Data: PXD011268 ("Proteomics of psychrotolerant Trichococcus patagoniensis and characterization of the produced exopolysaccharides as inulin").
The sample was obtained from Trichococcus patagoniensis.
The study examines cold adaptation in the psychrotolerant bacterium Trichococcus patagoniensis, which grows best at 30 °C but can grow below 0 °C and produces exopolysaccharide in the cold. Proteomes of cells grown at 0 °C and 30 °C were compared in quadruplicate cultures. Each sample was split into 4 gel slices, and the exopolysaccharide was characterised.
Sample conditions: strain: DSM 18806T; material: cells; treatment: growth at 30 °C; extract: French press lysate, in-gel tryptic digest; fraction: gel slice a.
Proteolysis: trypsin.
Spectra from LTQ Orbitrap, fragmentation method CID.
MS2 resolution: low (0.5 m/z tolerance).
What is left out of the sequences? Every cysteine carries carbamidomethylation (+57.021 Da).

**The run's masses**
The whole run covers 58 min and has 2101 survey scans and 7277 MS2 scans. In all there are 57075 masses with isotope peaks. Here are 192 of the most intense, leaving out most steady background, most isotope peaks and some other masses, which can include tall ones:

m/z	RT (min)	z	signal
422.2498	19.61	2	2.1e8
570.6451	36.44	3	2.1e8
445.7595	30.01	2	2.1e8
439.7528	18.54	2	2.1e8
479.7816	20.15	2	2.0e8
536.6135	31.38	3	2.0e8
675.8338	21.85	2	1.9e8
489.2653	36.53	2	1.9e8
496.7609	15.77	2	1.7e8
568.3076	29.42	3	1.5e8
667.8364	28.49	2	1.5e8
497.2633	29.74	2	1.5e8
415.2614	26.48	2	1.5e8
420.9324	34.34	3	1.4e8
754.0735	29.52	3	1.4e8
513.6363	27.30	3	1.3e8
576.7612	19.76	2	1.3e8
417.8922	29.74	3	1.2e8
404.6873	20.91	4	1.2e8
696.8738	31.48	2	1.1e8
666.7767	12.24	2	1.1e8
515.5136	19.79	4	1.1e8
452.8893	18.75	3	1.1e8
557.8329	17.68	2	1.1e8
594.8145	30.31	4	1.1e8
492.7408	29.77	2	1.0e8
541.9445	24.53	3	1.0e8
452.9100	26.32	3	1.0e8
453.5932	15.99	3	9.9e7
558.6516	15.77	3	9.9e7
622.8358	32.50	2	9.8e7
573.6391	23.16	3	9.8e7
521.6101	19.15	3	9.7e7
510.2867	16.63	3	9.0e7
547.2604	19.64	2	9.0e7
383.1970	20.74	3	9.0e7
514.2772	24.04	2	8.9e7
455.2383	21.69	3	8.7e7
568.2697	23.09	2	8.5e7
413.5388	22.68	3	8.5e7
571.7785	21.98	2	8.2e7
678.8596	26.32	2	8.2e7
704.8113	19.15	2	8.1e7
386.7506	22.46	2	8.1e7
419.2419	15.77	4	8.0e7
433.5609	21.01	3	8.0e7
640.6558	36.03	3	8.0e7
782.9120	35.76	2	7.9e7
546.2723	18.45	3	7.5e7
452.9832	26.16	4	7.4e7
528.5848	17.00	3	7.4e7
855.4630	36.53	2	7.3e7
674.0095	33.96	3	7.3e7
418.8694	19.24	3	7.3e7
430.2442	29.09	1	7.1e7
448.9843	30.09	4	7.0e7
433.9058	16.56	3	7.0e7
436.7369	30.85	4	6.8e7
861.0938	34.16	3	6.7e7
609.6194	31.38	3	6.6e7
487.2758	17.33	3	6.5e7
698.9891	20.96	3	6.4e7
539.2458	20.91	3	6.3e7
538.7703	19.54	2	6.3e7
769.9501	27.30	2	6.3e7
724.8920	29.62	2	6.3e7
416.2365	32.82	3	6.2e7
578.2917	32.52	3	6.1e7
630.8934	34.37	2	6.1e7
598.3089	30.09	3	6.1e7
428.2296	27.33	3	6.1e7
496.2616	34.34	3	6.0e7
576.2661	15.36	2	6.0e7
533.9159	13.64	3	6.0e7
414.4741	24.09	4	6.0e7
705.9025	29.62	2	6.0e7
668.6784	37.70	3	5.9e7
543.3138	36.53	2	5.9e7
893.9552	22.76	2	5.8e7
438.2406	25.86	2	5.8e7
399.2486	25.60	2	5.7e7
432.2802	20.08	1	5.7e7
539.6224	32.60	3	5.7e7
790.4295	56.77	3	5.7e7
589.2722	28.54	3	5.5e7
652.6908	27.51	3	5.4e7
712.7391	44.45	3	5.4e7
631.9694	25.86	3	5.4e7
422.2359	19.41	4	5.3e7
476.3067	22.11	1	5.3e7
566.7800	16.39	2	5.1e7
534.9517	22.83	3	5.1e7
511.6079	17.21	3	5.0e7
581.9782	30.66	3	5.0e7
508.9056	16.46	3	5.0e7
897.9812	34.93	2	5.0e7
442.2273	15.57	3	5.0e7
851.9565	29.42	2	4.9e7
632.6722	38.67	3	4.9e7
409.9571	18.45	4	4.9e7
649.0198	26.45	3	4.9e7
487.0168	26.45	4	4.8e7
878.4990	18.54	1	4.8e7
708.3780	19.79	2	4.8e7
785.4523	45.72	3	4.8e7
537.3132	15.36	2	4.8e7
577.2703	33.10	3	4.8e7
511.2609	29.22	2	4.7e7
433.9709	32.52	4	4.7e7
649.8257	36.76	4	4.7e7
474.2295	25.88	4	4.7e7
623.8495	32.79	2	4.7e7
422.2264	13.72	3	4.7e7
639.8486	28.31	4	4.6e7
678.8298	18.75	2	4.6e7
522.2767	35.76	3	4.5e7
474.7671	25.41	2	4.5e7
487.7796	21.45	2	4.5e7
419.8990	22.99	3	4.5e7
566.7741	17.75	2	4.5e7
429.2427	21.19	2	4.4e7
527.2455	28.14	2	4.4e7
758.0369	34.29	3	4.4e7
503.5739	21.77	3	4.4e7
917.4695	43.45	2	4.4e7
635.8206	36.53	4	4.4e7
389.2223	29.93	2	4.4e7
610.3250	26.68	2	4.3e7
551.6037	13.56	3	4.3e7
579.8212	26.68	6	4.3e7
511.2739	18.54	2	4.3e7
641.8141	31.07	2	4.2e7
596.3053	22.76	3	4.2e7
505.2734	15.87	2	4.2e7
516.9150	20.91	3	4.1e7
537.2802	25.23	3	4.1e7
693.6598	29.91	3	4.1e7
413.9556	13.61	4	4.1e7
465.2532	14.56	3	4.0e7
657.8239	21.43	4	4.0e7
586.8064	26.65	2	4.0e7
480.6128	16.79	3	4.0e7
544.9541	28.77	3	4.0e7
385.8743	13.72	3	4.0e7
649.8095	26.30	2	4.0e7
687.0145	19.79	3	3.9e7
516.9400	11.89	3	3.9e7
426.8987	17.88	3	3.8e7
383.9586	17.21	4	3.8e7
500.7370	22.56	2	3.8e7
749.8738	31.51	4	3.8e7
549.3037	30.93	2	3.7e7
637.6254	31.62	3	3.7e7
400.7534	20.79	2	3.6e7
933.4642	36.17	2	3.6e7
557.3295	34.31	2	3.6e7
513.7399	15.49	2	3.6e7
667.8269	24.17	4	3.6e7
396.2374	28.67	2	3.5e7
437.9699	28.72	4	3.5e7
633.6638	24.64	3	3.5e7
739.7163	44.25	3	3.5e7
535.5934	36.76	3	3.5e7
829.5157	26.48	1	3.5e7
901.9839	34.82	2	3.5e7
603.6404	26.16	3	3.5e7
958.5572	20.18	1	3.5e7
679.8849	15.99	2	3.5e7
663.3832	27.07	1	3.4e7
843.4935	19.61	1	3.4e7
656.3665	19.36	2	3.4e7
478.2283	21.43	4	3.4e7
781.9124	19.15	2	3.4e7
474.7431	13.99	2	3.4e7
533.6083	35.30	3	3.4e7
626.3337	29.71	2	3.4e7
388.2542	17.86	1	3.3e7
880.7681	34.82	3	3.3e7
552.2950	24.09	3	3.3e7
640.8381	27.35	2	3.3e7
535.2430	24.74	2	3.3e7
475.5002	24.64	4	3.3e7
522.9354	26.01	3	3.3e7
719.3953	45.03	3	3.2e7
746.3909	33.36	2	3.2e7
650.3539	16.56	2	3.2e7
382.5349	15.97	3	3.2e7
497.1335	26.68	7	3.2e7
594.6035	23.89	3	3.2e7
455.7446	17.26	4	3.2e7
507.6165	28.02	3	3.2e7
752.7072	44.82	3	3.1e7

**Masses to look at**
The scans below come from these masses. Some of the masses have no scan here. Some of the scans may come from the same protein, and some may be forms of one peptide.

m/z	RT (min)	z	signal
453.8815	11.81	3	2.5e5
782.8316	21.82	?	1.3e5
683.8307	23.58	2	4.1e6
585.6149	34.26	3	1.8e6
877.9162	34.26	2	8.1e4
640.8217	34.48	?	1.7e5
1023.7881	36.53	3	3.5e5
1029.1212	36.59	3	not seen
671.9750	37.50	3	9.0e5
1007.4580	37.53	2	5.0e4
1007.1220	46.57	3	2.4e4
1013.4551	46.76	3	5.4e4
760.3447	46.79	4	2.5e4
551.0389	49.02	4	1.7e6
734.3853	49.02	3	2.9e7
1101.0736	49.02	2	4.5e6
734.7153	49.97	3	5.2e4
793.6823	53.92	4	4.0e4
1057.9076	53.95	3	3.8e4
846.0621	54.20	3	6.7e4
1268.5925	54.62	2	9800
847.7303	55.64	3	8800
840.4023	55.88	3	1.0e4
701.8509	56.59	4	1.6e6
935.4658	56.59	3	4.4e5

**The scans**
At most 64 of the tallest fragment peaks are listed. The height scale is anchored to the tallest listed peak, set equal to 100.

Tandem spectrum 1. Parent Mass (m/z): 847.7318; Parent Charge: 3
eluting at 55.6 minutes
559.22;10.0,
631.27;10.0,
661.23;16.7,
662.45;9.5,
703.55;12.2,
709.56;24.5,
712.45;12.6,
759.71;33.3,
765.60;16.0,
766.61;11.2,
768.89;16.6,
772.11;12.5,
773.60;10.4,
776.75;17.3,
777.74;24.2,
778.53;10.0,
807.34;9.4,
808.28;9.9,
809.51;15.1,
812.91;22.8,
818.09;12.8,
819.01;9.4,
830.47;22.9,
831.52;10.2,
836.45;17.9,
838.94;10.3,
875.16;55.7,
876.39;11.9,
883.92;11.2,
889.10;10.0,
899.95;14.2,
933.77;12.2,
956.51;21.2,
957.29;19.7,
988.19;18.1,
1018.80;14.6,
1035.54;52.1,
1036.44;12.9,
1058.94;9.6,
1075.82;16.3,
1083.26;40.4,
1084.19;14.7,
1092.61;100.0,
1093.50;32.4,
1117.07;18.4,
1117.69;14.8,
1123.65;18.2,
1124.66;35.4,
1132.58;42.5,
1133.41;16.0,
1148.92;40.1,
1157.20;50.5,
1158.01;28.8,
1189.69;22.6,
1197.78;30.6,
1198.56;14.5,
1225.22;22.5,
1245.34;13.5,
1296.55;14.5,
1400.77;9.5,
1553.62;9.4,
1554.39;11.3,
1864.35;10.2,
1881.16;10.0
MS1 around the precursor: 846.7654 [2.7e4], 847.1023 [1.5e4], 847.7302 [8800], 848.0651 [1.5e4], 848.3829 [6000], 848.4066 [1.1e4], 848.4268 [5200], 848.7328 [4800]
Peaks accounted for: 559.22 y9²⁺, 661.23 y5, 703.55 b13-H2O²⁺, 709.56 y12²⁺, 712.45 b13²⁺, 773.60 y13²⁺, 809.51 y21³⁺, 875.16 y7, 899.95 y15²⁺, 956.51 y16²⁺, 988.19 y8, 1035.54 y18²⁺, 1083.26 b19²⁺, 1092.61 y19²⁺, 1132.58 b20²⁺, 1157.20 y20²⁺, 1197.78 b21²⁺, 1225.22 b11, 1245.34 y10
Possible identities:
1) DLENGTLTEETAQEIVDHFVMK and a sodium ion in place of a proton (+21.982 Da), position not fixed by the fragments - highly likely, 90%

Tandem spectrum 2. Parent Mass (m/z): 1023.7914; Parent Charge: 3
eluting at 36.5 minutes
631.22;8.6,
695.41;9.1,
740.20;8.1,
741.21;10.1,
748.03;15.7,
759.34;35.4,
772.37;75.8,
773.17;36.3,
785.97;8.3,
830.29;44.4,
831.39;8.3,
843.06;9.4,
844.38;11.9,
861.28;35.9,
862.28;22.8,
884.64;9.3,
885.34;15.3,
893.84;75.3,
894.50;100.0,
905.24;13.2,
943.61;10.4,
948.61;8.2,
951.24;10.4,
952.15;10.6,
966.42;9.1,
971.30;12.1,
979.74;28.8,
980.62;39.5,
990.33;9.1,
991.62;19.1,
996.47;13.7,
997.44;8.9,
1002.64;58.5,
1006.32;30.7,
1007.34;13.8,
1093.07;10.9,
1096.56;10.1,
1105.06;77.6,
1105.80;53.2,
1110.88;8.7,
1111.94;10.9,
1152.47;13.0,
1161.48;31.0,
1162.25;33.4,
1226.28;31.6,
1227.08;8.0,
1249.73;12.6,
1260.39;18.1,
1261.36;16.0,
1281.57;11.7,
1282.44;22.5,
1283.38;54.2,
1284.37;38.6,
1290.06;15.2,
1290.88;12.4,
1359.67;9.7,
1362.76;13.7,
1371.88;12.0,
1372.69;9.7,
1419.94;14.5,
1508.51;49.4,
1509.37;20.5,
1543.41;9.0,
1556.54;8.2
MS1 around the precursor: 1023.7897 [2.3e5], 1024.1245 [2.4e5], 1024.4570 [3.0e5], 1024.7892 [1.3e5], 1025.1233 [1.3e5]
Peaks accounted for: 741.21 y7-H2O, 759.34 y7, 830.29 y8, 831.39 y8 iso1, 861.28 b7, 862.28 b7 iso1, 893.84 y16²⁺, 905.24 b15²⁺, 951.24 y17²⁺, 979.74 y18²⁺, 990.33 y26³⁺, 1006.32 b8-H2O, 1105.06 y20²⁺, 1161.48 y21²⁺, 1226.28 y22²⁺, 1260.39 y12, 1261.36 y12 iso1, 1283.38 b11, 1284.37 b11 iso1, 1290.06 y23²⁺, 1508.51 b13, 1509.37 b13 iso1
Possible identities:
1) TPEYQELYSGDPQW[Oxidation]VTESIAGM[Oxidation]AHDGR - about even, 60%
2) TPEYQELYSGDP[Oxidation]QWVTESIAGM[Oxidation]AHDGR - less likely, 15%
The peaks do not settle the modification site.

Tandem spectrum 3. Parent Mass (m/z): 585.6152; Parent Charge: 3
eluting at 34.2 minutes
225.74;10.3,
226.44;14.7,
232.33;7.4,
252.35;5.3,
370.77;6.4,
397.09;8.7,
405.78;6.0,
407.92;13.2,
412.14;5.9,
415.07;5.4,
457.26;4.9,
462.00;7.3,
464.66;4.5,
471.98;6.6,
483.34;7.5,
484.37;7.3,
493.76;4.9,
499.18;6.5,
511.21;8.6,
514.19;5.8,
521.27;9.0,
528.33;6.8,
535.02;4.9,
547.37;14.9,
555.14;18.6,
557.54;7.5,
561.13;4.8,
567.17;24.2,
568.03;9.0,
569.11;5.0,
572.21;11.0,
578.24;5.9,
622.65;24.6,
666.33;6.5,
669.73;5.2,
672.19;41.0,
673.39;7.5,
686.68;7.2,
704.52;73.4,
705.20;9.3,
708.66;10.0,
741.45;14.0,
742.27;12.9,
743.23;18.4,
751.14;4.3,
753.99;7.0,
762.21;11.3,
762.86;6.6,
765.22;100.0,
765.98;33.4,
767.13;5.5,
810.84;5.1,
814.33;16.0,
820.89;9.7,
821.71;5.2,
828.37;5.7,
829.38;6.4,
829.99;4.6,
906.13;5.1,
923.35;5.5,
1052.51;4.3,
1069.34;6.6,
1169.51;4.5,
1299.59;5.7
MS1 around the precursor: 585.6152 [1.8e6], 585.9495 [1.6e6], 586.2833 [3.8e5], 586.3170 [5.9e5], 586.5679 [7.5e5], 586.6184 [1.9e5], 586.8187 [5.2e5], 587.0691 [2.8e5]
Peaks accounted for: 407.92 y8²⁺, 412.14 b3, 511.21 b4, 547.37 y15-H2O³⁺, 555.14 y5, 572.21 y11²⁺, 622.65 y12²⁺, 672.19 y13²⁺, 704.52 b13²⁺, 741.45 b6, 743.23 y7, 762.21 b14²⁺, 765.22 y14²⁺, 814.33 y8, 828.37 b7, 829.38 y15²⁺, 1052.51 b10-NH3, 1069.34 b10
Possible identities:
1) PQWVTESIAGMAHDGR - almost certain, 99%

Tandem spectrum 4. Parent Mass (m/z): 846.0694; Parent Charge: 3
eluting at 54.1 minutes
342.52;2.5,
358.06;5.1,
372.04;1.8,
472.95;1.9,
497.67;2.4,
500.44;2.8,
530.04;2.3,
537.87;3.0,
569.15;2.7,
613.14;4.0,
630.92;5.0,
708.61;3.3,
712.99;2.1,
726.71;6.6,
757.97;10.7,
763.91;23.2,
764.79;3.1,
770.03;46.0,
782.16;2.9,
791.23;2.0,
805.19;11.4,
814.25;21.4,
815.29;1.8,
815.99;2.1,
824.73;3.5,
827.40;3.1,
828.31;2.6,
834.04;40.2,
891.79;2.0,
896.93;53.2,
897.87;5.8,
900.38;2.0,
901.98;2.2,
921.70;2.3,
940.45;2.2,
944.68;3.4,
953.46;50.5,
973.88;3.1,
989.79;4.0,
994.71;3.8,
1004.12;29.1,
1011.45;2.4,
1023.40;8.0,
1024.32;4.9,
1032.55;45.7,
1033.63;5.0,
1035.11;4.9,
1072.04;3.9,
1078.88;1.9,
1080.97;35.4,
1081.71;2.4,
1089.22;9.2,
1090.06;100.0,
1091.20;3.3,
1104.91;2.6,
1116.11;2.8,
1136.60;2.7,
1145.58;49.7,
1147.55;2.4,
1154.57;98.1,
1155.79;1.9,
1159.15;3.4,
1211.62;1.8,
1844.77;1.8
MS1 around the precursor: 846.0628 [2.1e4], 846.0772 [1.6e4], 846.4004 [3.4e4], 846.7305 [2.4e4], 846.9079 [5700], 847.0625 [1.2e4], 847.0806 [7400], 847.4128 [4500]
Compared with scan 1, this peptide measures about 4.99 Da lighter. Moved by the same mass, divided by the ion's charge: scan 1's y18²⁺ to 1032.55, y19²⁺ to 1090.06, y20²⁺ to 1154.57.
Peaks accounted for: 358.06 b3, 472.95 b4, 530.04 b5, 613.14 b6-H2O, 630.92 b6, 757.97 b14-H2O²⁺ or b14-NH3²⁺, 763.91 y20-H2O³⁺, 770.03 y20³⁺, 814.25 b15-H2O²⁺, 896.93 y15²⁺, 953.46 y16²⁺, 989.79 b18-H2O²⁺, 994.71 y17-H2O²⁺, 1004.12 y8 or y17²⁺, 1023.40 y18-H2O²⁺, 1032.55 y18²⁺, 1080.97 y19-H2O²⁺, 1090.06 y19²⁺, 1154.57 y20²⁺
Possible identities:
1) DLEN[Deamidated]GTLTEETAQEIVDHFVM[Oxidation]K - highly likely, 90%

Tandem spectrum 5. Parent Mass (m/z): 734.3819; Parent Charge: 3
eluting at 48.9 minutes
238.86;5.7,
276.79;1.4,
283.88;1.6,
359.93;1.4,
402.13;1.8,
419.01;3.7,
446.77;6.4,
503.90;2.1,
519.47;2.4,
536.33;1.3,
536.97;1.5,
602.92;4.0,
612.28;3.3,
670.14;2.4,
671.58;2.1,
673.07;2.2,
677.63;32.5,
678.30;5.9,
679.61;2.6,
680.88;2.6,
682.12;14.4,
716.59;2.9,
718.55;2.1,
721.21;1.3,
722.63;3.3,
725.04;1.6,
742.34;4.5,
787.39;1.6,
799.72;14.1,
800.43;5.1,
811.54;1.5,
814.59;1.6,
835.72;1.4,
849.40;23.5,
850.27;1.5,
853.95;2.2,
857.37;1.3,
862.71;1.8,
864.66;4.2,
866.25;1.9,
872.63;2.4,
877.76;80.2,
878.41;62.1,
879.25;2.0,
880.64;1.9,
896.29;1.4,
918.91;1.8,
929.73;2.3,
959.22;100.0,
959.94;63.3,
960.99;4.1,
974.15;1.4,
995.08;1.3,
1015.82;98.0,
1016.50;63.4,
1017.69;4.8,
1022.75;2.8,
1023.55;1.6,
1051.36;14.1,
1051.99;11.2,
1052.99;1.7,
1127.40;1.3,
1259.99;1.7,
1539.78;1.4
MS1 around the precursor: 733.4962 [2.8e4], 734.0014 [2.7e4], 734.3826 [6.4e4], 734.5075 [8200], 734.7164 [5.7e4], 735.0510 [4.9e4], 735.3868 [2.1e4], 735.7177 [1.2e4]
Peaks accounted for: 419.01 a4, 446.77 b4, 503.90 b5, 612.28 y10²⁺, 677.63 y17³⁺, 742.34 y12²⁺, 799.72 y13²⁺, 849.40 y14²⁺ or y7, 877.76 y15²⁺, 959.22 y16²⁺, 1015.82 y17²⁺, 1051.36 y18²⁺
Possible identities:
1) VALYGVDFLMQDKLNEFAK - almost certain, 99%

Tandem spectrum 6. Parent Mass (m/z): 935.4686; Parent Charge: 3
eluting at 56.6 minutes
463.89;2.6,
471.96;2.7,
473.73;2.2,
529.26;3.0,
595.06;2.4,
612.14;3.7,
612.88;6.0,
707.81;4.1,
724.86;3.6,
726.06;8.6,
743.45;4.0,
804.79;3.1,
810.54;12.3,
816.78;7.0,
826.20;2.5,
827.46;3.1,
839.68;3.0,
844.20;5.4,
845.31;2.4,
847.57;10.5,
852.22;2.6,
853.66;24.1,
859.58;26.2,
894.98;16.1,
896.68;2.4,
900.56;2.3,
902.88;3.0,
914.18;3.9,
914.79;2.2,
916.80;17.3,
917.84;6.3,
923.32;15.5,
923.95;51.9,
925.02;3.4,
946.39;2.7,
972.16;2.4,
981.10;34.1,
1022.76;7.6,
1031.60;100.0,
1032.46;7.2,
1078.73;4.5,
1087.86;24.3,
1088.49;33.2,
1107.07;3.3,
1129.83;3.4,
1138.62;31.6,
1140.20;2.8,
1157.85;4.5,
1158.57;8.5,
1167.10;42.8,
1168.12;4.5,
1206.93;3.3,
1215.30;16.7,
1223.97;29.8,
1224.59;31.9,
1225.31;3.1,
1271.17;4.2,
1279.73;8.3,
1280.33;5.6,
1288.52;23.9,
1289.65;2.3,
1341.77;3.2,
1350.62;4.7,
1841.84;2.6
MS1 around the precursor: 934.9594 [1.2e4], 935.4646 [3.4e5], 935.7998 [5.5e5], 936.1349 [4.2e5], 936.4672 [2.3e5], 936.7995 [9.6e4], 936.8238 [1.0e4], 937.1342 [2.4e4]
Compared with scan 4, this peptide measures about 268.20 Da heavier. Shifted by that mass, divided by the ion's charge: scan 4's y18²⁺ to 1167.10 (y20²⁺ here), y19²⁺ to 1224.59 (y21²⁺ here), y20²⁺ to 1288.52 (y22²⁺ here), y20³⁺ to 859.58 (y22³⁺ here).
Peaks accounted for: 473.73 y7²⁺, 529.26 b5, 726.06 y18³⁺, 743.45 b7, 810.54 y21-H2O³⁺, 827.46 b8-NH3, 852.22 y14²⁺, 853.66 y22-H2O³⁺, 859.58 y22³⁺, 916.80 y15²⁺, 946.39 y7, 981.10 y16²⁺, 1031.60 y17²⁺, 1088.49 y18²⁺, 1138.62 y19²⁺, 1158.57 y20-NH3²⁺ or y20-H2O²⁺, 1167.10 y20²⁺, 1215.30 y21-H2O²⁺, 1224.59 y21²⁺, 1279.73 y22-H2O²⁺, 1288.52 y22²⁺, 1841.84 b17-NH3
Possible identities:
1) DLENGTLTEETAQEIVDHFVM[Oxidation]KLR - highly likely, 90%

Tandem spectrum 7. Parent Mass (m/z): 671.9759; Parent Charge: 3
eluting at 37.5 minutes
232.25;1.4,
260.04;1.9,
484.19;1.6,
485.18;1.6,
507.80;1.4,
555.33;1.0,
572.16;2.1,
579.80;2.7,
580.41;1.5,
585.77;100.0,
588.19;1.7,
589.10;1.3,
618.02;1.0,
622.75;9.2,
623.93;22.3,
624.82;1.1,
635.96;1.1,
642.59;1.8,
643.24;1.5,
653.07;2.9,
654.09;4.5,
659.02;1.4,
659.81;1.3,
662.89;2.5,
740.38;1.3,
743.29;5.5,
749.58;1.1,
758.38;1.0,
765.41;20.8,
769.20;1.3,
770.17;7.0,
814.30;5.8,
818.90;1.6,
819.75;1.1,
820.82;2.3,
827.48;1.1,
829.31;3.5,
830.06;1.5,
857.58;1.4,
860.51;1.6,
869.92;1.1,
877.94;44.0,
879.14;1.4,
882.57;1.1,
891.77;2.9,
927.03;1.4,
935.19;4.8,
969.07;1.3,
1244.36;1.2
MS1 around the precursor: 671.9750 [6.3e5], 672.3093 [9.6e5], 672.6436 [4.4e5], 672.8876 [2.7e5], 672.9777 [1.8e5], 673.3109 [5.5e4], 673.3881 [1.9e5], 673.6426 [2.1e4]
Compared with scan 3, this peptide measures about 259.08 Da heavier. Recurring here: scan 3's y7, y8, y11²⁺, y12²⁺, y14²⁺ and y15²⁺. Shifted by that mass, divided by the ion's charge: that scan's b4 to 770.17 (b7 here), b14²⁺ to 891.77 (b17²⁺ here).
Peaks accounted for: 572.16 y11²⁺, 585.77 y16³⁺, 622.75 y12²⁺, 623.93 y17³⁺, 654.09 b6-NH3, 743.29 y7, 765.41 y14²⁺, 770.17 b7, 814.30 y8, 829.31 y15²⁺, 877.94 y16²⁺, 891.77 b17²⁺
Possible identities:
1) SGDPQWVTESIAGMAHDGR - almost certain, 99%

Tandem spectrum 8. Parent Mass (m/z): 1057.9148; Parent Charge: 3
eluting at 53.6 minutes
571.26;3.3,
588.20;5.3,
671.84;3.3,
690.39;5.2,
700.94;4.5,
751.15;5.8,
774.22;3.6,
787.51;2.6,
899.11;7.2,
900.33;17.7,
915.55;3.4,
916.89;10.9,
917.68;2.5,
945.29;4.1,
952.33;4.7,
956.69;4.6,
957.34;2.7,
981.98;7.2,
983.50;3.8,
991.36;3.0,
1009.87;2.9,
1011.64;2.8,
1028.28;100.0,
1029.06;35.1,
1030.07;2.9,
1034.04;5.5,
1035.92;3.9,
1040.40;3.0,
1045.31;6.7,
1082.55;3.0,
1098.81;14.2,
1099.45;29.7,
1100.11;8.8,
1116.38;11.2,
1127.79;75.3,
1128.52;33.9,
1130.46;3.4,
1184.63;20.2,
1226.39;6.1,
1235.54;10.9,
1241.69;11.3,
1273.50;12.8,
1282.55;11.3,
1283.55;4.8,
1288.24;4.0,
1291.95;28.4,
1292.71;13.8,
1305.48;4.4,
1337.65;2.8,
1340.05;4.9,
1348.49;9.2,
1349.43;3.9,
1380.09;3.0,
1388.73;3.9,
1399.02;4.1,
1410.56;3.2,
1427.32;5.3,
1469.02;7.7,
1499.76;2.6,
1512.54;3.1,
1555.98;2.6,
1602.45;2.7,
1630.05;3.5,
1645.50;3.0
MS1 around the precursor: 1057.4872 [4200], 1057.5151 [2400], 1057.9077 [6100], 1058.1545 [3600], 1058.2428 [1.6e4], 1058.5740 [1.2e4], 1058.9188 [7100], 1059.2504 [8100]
Peaks accounted for: 571.26 b5-H2O, 900.33 b8-NH3, 915.55 y16²⁺, 1028.28 y18²⁺, 1099.45 y20²⁺ or b11-NH3, 1116.38 b11, 1128.52 y21²⁺, 1184.63 y22²⁺, 1241.69 y23²⁺ or b23²⁺, 1291.95 y24²⁺, 1348.49 y25²⁺
Possible identities:
1) FLNTLTNLGAAPEPNLTVLWSTKLPEGFK - highly likely, 90%

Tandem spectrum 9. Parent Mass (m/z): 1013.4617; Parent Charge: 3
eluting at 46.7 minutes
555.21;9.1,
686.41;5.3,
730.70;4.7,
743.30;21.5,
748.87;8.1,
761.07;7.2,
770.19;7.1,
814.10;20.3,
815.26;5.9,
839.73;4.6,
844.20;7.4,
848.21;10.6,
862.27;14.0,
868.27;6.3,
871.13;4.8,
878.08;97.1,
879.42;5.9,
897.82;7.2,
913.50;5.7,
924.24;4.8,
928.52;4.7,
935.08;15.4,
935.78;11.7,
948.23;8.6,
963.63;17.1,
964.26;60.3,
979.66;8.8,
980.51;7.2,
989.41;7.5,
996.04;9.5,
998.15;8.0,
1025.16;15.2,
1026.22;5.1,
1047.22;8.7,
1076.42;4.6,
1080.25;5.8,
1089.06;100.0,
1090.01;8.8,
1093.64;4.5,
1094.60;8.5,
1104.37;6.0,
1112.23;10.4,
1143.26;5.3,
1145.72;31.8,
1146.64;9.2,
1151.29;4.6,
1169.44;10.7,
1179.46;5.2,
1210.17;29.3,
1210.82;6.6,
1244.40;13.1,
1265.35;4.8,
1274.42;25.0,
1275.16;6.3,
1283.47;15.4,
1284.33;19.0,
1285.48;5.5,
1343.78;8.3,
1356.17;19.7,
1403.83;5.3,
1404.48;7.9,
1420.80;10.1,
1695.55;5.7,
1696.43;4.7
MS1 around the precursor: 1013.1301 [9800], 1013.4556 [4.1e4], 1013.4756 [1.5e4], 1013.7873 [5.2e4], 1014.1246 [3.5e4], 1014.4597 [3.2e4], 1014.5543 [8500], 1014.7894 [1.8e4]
Relative to scan 7, the neutral mass is about 1024.46 Da heavier. The peaks in common include scan 7's y7, y8 and y16²⁺. Moved by the same mass, divided by the ion's charge: scan 7's b17²⁺ to 1403.83 (b25²⁺ here).
Peaks accounted for: 555.21 y5, 743.30 y7, 814.10 y8, 815.26 y8 iso1, 848.21 b14²⁺, 862.27 b7, 878.08 y16²⁺, 897.82 b15²⁺, 935.08 y17²⁺, 948.23 b16²⁺, 964.26 y18²⁺, 979.66 y26³⁺, 1025.16 b8, 1026.22 b8 iso1, 1047.22 b18-H2O²⁺, 1089.06 y20²⁺, 1112.23 b9, 1143.26 y11, 1145.72 y21²⁺, 1151.29 b10-H2O, 1169.44 b10, 1210.17 y22²⁺, 1244.40 y12, 1274.42 y23²⁺, 1284.33 b11, 1285.48 b11 iso1, 1356.17 y24²⁺, 1403.83 b25²⁺, 1420.80 y25²⁺, 1695.55 b14, 1696.43 b14 iso1
Possible identities:
1) TPEYQ[Deamidated]ELYSGDPQWVTESIAGMAHDGR - highly likely, 95%

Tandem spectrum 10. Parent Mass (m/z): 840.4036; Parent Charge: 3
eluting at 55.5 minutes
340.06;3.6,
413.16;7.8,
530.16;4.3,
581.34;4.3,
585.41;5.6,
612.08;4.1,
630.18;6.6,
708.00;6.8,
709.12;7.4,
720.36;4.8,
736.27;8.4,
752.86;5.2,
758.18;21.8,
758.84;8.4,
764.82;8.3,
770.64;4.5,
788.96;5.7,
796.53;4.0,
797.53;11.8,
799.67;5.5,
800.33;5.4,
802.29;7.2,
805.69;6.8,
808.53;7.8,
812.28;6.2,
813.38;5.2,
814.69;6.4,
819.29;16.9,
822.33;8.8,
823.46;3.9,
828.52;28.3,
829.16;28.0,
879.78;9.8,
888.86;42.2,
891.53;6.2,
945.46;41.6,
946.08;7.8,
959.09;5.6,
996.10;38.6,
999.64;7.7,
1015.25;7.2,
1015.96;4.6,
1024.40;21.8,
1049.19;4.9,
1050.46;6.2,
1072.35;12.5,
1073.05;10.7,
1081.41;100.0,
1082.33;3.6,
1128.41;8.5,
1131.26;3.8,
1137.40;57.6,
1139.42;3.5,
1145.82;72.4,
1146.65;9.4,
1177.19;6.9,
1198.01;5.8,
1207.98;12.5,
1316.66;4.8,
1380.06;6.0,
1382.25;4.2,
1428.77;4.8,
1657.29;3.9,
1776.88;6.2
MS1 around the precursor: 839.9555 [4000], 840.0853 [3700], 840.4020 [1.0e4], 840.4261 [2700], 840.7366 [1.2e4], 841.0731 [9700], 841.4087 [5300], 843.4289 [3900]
Against scan 1, this peptide measures about 21.98 Da lighter. Shifted by that mass, divided by the ion's charge: scan 1's b19²⁺ to 1072.35, y15²⁺ to 888.86, y16²⁺ to 945.46, y18²⁺ to 1024.40, y19²⁺ to 1081.41.
Peaks accounted for: 340.06 b3-H2O, 630.18 b6, 764.82 y13-H2O²⁺ or y20³⁺, 802.29 y21³⁺, 879.78 y15-H2O²⁺, 888.86 y15²⁺, 945.46 y16²⁺, 996.10 y17²⁺, 1024.40 y18²⁺, 1072.35 b19²⁺, 1081.41 y19²⁺, 1137.40 y20-H2O²⁺ or y20-NH3²⁺, 1145.82 y20²⁺, 1316.66 y11, 1776.88 y15
Possible identities:
1) DLENGTLTEETAQEIVDHFVMK - highly likely, 90%

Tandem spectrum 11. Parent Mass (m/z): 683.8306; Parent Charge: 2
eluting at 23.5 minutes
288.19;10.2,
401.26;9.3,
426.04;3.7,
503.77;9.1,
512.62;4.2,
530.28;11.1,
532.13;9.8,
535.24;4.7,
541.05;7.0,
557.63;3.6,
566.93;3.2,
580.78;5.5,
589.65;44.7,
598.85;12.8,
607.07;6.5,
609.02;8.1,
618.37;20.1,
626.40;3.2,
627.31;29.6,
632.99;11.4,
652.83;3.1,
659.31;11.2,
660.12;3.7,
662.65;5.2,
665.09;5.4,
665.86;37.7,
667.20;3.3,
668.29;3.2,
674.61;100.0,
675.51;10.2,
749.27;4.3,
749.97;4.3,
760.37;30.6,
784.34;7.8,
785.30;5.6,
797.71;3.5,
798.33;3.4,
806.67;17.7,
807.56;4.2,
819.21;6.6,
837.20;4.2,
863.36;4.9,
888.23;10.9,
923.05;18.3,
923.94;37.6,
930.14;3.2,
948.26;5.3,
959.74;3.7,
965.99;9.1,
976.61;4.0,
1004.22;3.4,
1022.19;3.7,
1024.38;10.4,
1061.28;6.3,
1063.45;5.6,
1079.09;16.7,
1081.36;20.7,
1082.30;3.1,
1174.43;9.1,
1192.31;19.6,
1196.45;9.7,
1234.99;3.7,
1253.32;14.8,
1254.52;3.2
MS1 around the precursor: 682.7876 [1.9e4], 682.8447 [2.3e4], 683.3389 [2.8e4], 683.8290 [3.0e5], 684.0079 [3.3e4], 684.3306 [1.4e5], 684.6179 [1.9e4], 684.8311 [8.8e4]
Peaks accounted for: 288.19 y2, 401.26 y3, 426.04 b5-H2O, 503.77 y8-H2O²⁺, 512.62 y8²⁺, 530.28 y4, 532.13 y9-H2O²⁺, 589.65 y10-H2O²⁺, 598.85 y10²⁺, 607.07 b6, 618.37 y11-H2O²⁺, 627.31 y11²⁺, 659.31 y5, 660.12 y5 iso1, 674.61 prec-H2O²⁺, 760.37 y6, 819.21 b8-H2O, 837.20 b8, 948.26 b9-H2O, 1024.38 y8, 1061.28 b10-H2O, 1063.45 y9-H2O, 1081.36 y9, 1082.30 y9 iso1, 1174.43 b11-H2O, 1192.31 b11, 1196.45 y10, 1253.32 y11
Possible identities:
1) IGDGTM[Dioxidation]TEEIIR - highly likely, 90%

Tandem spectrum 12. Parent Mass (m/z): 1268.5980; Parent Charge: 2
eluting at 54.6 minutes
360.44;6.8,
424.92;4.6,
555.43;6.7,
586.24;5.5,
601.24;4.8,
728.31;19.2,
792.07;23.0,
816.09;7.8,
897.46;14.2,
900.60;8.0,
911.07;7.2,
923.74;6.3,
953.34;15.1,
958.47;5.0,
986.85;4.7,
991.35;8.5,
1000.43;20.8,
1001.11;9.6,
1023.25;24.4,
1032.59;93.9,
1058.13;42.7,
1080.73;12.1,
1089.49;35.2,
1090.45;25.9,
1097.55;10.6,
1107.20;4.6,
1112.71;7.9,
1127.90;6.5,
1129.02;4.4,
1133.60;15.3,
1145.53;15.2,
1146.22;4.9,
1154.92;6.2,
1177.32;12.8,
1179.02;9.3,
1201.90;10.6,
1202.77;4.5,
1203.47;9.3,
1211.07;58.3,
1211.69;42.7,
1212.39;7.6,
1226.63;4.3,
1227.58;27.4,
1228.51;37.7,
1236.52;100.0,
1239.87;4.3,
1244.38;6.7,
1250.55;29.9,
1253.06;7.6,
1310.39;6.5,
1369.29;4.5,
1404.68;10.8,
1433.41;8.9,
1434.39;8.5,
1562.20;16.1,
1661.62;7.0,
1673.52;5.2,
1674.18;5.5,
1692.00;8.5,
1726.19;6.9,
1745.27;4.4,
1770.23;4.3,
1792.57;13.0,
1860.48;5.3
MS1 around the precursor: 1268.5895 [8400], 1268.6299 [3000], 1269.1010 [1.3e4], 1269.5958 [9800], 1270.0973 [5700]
Peaks accounted for: 792.07 y6, 953.34 y16²⁺, 1023.25 y18-H2O²⁺, 1032.59 y18²⁺, 1080.73 y19-H2O²⁺, 1133.60 y9, 1145.53 y20-H2O²⁺, 1201.90 y21-H2O²⁺, 1211.07 y21²⁺, 1244.38 y10-NH3, 1433.41 y12, 1434.39 y12 iso1, 1673.52 y14-H2O, 1792.57 y15
Possible identities:
1) DLEN[Deamidated]GTLTEETAQEIVDHFVM[Oxidation]K - more likely than not, 80%

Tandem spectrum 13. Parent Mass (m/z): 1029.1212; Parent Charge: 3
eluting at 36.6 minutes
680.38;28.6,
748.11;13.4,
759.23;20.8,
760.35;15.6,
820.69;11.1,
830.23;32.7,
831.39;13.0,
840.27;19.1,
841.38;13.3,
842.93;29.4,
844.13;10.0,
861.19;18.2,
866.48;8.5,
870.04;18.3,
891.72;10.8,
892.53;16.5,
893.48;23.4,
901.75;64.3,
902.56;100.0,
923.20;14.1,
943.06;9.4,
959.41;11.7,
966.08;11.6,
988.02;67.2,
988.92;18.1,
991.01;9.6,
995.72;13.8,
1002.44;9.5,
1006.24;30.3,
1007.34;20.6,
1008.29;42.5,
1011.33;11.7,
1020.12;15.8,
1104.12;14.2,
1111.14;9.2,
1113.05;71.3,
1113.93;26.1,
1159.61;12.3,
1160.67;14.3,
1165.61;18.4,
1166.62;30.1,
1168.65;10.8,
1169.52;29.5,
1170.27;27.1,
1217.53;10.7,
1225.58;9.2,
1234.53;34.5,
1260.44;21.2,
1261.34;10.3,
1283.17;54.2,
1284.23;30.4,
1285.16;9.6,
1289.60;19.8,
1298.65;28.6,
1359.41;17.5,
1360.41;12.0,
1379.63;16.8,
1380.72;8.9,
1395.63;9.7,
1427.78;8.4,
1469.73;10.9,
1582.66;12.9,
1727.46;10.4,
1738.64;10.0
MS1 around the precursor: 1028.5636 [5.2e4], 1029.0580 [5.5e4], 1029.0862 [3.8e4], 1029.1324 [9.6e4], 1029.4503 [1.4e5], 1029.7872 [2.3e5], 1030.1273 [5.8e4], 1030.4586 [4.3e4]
Compared with scan 9, the neutral mass is about 46.98 Da heavier. Moved by the same mass, divided by the ion's charge: that scan's b25²⁺ to 1427.78, y16²⁺ to 901.75, y18²⁺ to 988.02, y20²⁺ to 1113.05, y21²⁺ to 1169.52.
Peaks accounted for: 680.38 y13²⁺, 748.11 b6, 759.23 y7, 830.23 y8, 831.39 y8 iso1, 861.19 b7, 901.75 y16²⁺, 959.41 y17²⁺, 988.02 y18²⁺, 1006.24 b8-H2O, 1113.05 y20²⁺, 1159.61 y11, 1169.52 y21²⁺, 1234.53 y22²⁺, 1260.44 y12, 1261.34 y12 iso1, 1359.41 y13, 1360.41 y13 iso1, 1379.63 y24²⁺, 1427.78 b25²⁺
Possible identities:
1) TPEYQELYSGDPQW[Dioxidation]VTESIAGM[Oxidation]AHDGR - highly likely, 85%

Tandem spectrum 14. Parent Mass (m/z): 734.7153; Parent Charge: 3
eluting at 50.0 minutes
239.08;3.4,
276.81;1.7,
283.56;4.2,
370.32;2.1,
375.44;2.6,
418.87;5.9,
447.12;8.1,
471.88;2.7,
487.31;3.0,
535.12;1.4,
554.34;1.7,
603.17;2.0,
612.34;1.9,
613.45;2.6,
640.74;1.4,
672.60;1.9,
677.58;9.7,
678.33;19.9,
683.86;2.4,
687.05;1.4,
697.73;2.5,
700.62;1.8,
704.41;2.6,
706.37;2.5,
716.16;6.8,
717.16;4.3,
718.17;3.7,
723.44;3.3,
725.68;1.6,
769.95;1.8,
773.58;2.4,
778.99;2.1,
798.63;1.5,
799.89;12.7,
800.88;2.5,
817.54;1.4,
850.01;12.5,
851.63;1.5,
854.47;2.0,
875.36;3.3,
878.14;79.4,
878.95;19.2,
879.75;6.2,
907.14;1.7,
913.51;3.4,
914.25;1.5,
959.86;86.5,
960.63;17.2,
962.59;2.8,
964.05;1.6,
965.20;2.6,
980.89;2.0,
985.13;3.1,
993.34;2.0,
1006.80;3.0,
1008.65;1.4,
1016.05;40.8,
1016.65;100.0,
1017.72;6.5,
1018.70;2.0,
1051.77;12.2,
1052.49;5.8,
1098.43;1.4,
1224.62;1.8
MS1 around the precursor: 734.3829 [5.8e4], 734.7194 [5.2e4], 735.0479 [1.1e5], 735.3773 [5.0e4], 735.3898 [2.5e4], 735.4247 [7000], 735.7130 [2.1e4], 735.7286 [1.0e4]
Peaks accounted for: 447.12 b4, 704.41 y6-NH3, 799.89 y13²⁺, 878.14 y15²⁺, 959.86 y16²⁺, 1016.05 y17²⁺, 1051.77 y18²⁺
Possible identities:
1) VALYGVDFLMQDKLNEFAK isolated at M+1 - about even, 55%
2) VALYGVDFLMQ[Deamidated]DKLNEFAK - less likely, 20%
3) VALYGVDFLMQDKLN[Deamidated]EFAK - less likely, 5%

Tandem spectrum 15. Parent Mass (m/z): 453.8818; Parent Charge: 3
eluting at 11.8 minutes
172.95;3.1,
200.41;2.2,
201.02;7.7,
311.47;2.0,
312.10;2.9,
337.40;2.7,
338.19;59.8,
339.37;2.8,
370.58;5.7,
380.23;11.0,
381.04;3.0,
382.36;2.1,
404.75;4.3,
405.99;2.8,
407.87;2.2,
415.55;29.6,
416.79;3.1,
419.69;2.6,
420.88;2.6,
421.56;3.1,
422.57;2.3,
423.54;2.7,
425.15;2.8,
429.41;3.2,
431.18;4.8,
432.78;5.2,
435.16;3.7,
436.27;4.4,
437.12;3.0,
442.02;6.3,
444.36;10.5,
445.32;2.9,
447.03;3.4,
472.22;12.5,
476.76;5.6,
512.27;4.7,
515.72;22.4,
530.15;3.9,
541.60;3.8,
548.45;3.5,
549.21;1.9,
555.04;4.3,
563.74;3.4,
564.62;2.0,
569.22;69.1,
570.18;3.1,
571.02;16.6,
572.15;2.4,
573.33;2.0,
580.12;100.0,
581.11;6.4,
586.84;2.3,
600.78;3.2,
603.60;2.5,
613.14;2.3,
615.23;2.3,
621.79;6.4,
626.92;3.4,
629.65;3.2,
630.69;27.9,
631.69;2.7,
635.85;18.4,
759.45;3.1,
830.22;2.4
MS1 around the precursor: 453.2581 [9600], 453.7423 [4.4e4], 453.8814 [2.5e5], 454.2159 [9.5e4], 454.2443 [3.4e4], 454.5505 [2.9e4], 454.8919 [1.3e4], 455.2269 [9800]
Peaks accounted for: 201.02 b2, 338.19 y10-H2O³⁺, 380.23 y7²⁺, 415.55 y8²⁺, 472.22 y9²⁺, 515.72 y10²⁺, 530.15 b5, 571.02 y11-H2O²⁺, 580.12 y11²⁺, 630.69 y12²⁺, 830.22 y8
Possible identities:
1) VTESIAGM[Oxidation]AHDGR - almost certain, 99%

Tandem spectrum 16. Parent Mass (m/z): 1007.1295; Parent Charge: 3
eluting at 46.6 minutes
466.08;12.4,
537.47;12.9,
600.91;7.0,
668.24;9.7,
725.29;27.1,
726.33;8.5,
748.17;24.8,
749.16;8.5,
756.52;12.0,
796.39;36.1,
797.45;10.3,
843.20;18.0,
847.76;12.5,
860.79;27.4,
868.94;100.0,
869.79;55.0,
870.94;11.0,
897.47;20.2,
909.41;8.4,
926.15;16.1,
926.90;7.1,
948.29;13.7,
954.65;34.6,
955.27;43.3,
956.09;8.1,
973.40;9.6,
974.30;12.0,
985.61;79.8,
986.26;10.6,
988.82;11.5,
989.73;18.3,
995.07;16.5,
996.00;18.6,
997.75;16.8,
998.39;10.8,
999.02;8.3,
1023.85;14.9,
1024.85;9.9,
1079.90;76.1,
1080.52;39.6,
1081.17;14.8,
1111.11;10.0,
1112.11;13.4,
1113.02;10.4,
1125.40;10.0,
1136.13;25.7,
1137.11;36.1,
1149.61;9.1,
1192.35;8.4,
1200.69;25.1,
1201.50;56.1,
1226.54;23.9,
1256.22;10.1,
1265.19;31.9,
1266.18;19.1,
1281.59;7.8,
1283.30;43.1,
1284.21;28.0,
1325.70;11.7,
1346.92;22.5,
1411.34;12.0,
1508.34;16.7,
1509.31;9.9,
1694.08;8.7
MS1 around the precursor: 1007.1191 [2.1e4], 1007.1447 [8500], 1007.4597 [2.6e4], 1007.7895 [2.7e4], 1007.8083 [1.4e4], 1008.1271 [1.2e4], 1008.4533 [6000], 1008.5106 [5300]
Compared with scan 9, this peptide measures about 19.00 Da lighter. Shared peaks include scan 9's b14²⁺, b15²⁺ and b16²⁺. Shifted by that mass, divided by the ion's charge: scan 9's y16²⁺ to 868.94, y20²⁺ to 1079.90, y23²⁺ to 1265.19, y24²⁺ to 1346.92, y25²⁺ to 1411.34.
Peaks accounted for: 466.08 y4, 668.24 y6, 725.29 y7, 726.33 y7 iso1, 748.17 b6, 749.16 b6 iso1, 756.52 y14²⁺, 796.39 y8, 797.45 y8 iso1, 847.76 b14²⁺, 868.94 y16²⁺, 897.47 b15²⁺, 909.41 y9, 926.90 y17²⁺, 948.29 b16²⁺, 955.27 y18²⁺, 998.39 y19²⁺, 1079.90 y20²⁺, 1125.40 y11, 1201.50 y22²⁺, 1226.54 y12, 1256.22 y23-H2O²⁺, 1265.19 y23²⁺, 1283.30 b11, 1284.21 b11 iso1, 1325.70 y13, 1346.92 y24²⁺, 1411.34 y25²⁺
Possible identities:
1) TPEYQELYSGDPQWVTESIAGMAHD[Dehydrated]GR - highly likely, 85%

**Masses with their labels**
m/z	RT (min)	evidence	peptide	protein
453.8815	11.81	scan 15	VTESIAGM[Oxidation]AHDGR	Formate acetyltransferase (A0A2T5IKY9)
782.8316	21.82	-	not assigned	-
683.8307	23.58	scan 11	IGDGTM[Dioxidation]TEEIIR	Formate acetyltransferase (A0A2T5IKY9)
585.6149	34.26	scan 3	PQWVTESIAGMAHDGR	Formate acetyltransferase (A0A2T5IKY9)
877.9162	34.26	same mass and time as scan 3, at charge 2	PQWVTESIAGMAHDGR	Formate acetyltransferase (A0A2T5IKY9)
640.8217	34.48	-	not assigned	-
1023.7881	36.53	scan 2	TPEYQELYSGDPQW[Oxidation]VTESIAGM[Oxidation]AHDGR (uncertain)	Formate acetyltransferase (A0A2T5IKY9), if the peptide is right
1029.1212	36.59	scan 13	TPEYQELYSGDPQW[Dioxidation]VTESIAGM[Oxidation]AHDGR	Formate acetyltransferase (A0A2T5IKY9)
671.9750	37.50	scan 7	SGDPQWVTESIAGMAHDGR	Formate acetyltransferase (A0A2T5IKY9)
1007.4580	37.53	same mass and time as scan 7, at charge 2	SGDPQWVTESIAGMAHDGR	Formate acetyltransferase (A0A2T5IKY9)
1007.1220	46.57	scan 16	TPEYQELYSGDPQWVTESIAGMAHD[Dehydrated]GR	Formate acetyltransferase (A0A2T5IKY9)
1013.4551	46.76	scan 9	TPEYQ[Deamidated]ELYSGDPQWVTESIAGMAHDGR	Formate acetyltransferase (A0A2T5IKY9)
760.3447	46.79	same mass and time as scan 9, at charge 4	TPEYQ[Deamidated]ELYSGDPQWVTESIAGMAHDGR	Formate acetyltransferase (A0A2T5IKY9)
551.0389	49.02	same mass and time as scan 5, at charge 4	VALYGVDFLMQDKLNEFAK	Formate acetyltransferase (A0A2T5IKY9)
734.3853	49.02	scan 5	VALYGVDFLMQDKLNEFAK	Formate acetyltransferase (A0A2T5IKY9)
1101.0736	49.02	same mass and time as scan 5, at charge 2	VALYGVDFLMQDKLNEFAK	Formate acetyltransferase (A0A2T5IKY9)
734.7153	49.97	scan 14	VALYGVDFLMQDKLNEFAK isolated at M+1 (modification uncertain)	Formate acetyltransferase (A0A2T5IKY9)
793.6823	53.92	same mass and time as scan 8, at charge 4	FLNTLTNLGAAPEPNLTVLWSTKLPEGFK	Formate acetyltransferase (A0A2T5IKY9)
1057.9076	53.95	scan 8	FLNTLTNLGAAPEPNLTVLWSTKLPEGFK	Formate acetyltransferase (A0A2T5IKY9)
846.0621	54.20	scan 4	DLEN[Deamidated]GTLTEETAQEIVDHFVM[Oxidation]K	Formate acetyltransferase (A0A2T5IKY9)
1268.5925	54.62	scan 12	DLEN[Deamidated]GTLTEETAQEIVDHFVM[Oxidation]K (uncertain)	Formate acetyltransferase (A0A2T5IKY9), if the peptide is right
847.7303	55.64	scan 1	DLENGTLTEETAQEIVDHFVMK with a sodium ion in place of a proton (+21.982 Da); the site is not settled	Formate acetyltransferase (A0A2T5IKY9)
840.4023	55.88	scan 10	DLENGTLTEETAQEIVDHFVMK	Formate acetyltransferase (A0A2T5IKY9)
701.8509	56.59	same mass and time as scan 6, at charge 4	DLENGTLTEETAQEIVDHFVM[Oxidation]KLR	Formate acetyltransferase (A0A2T5IKY9)
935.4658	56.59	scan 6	DLENGTLTEETAQEIVDHFVM[Oxidation]KLR	Formate acetyltransferase (A0A2T5IKY9)

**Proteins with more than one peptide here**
- Scans 1, 3, 4, 5, 6, 7, 8, 9, 10, 11, 13, 14, 15 and 16: 9 peptides of Formate acetyltransferase (C8U37_10827, A0A2T5IKY9). These scans cover residues 177-207, 279-302, 309-335 and 345-373 of its 742 residues. Scans 2 and 12 may belong here too.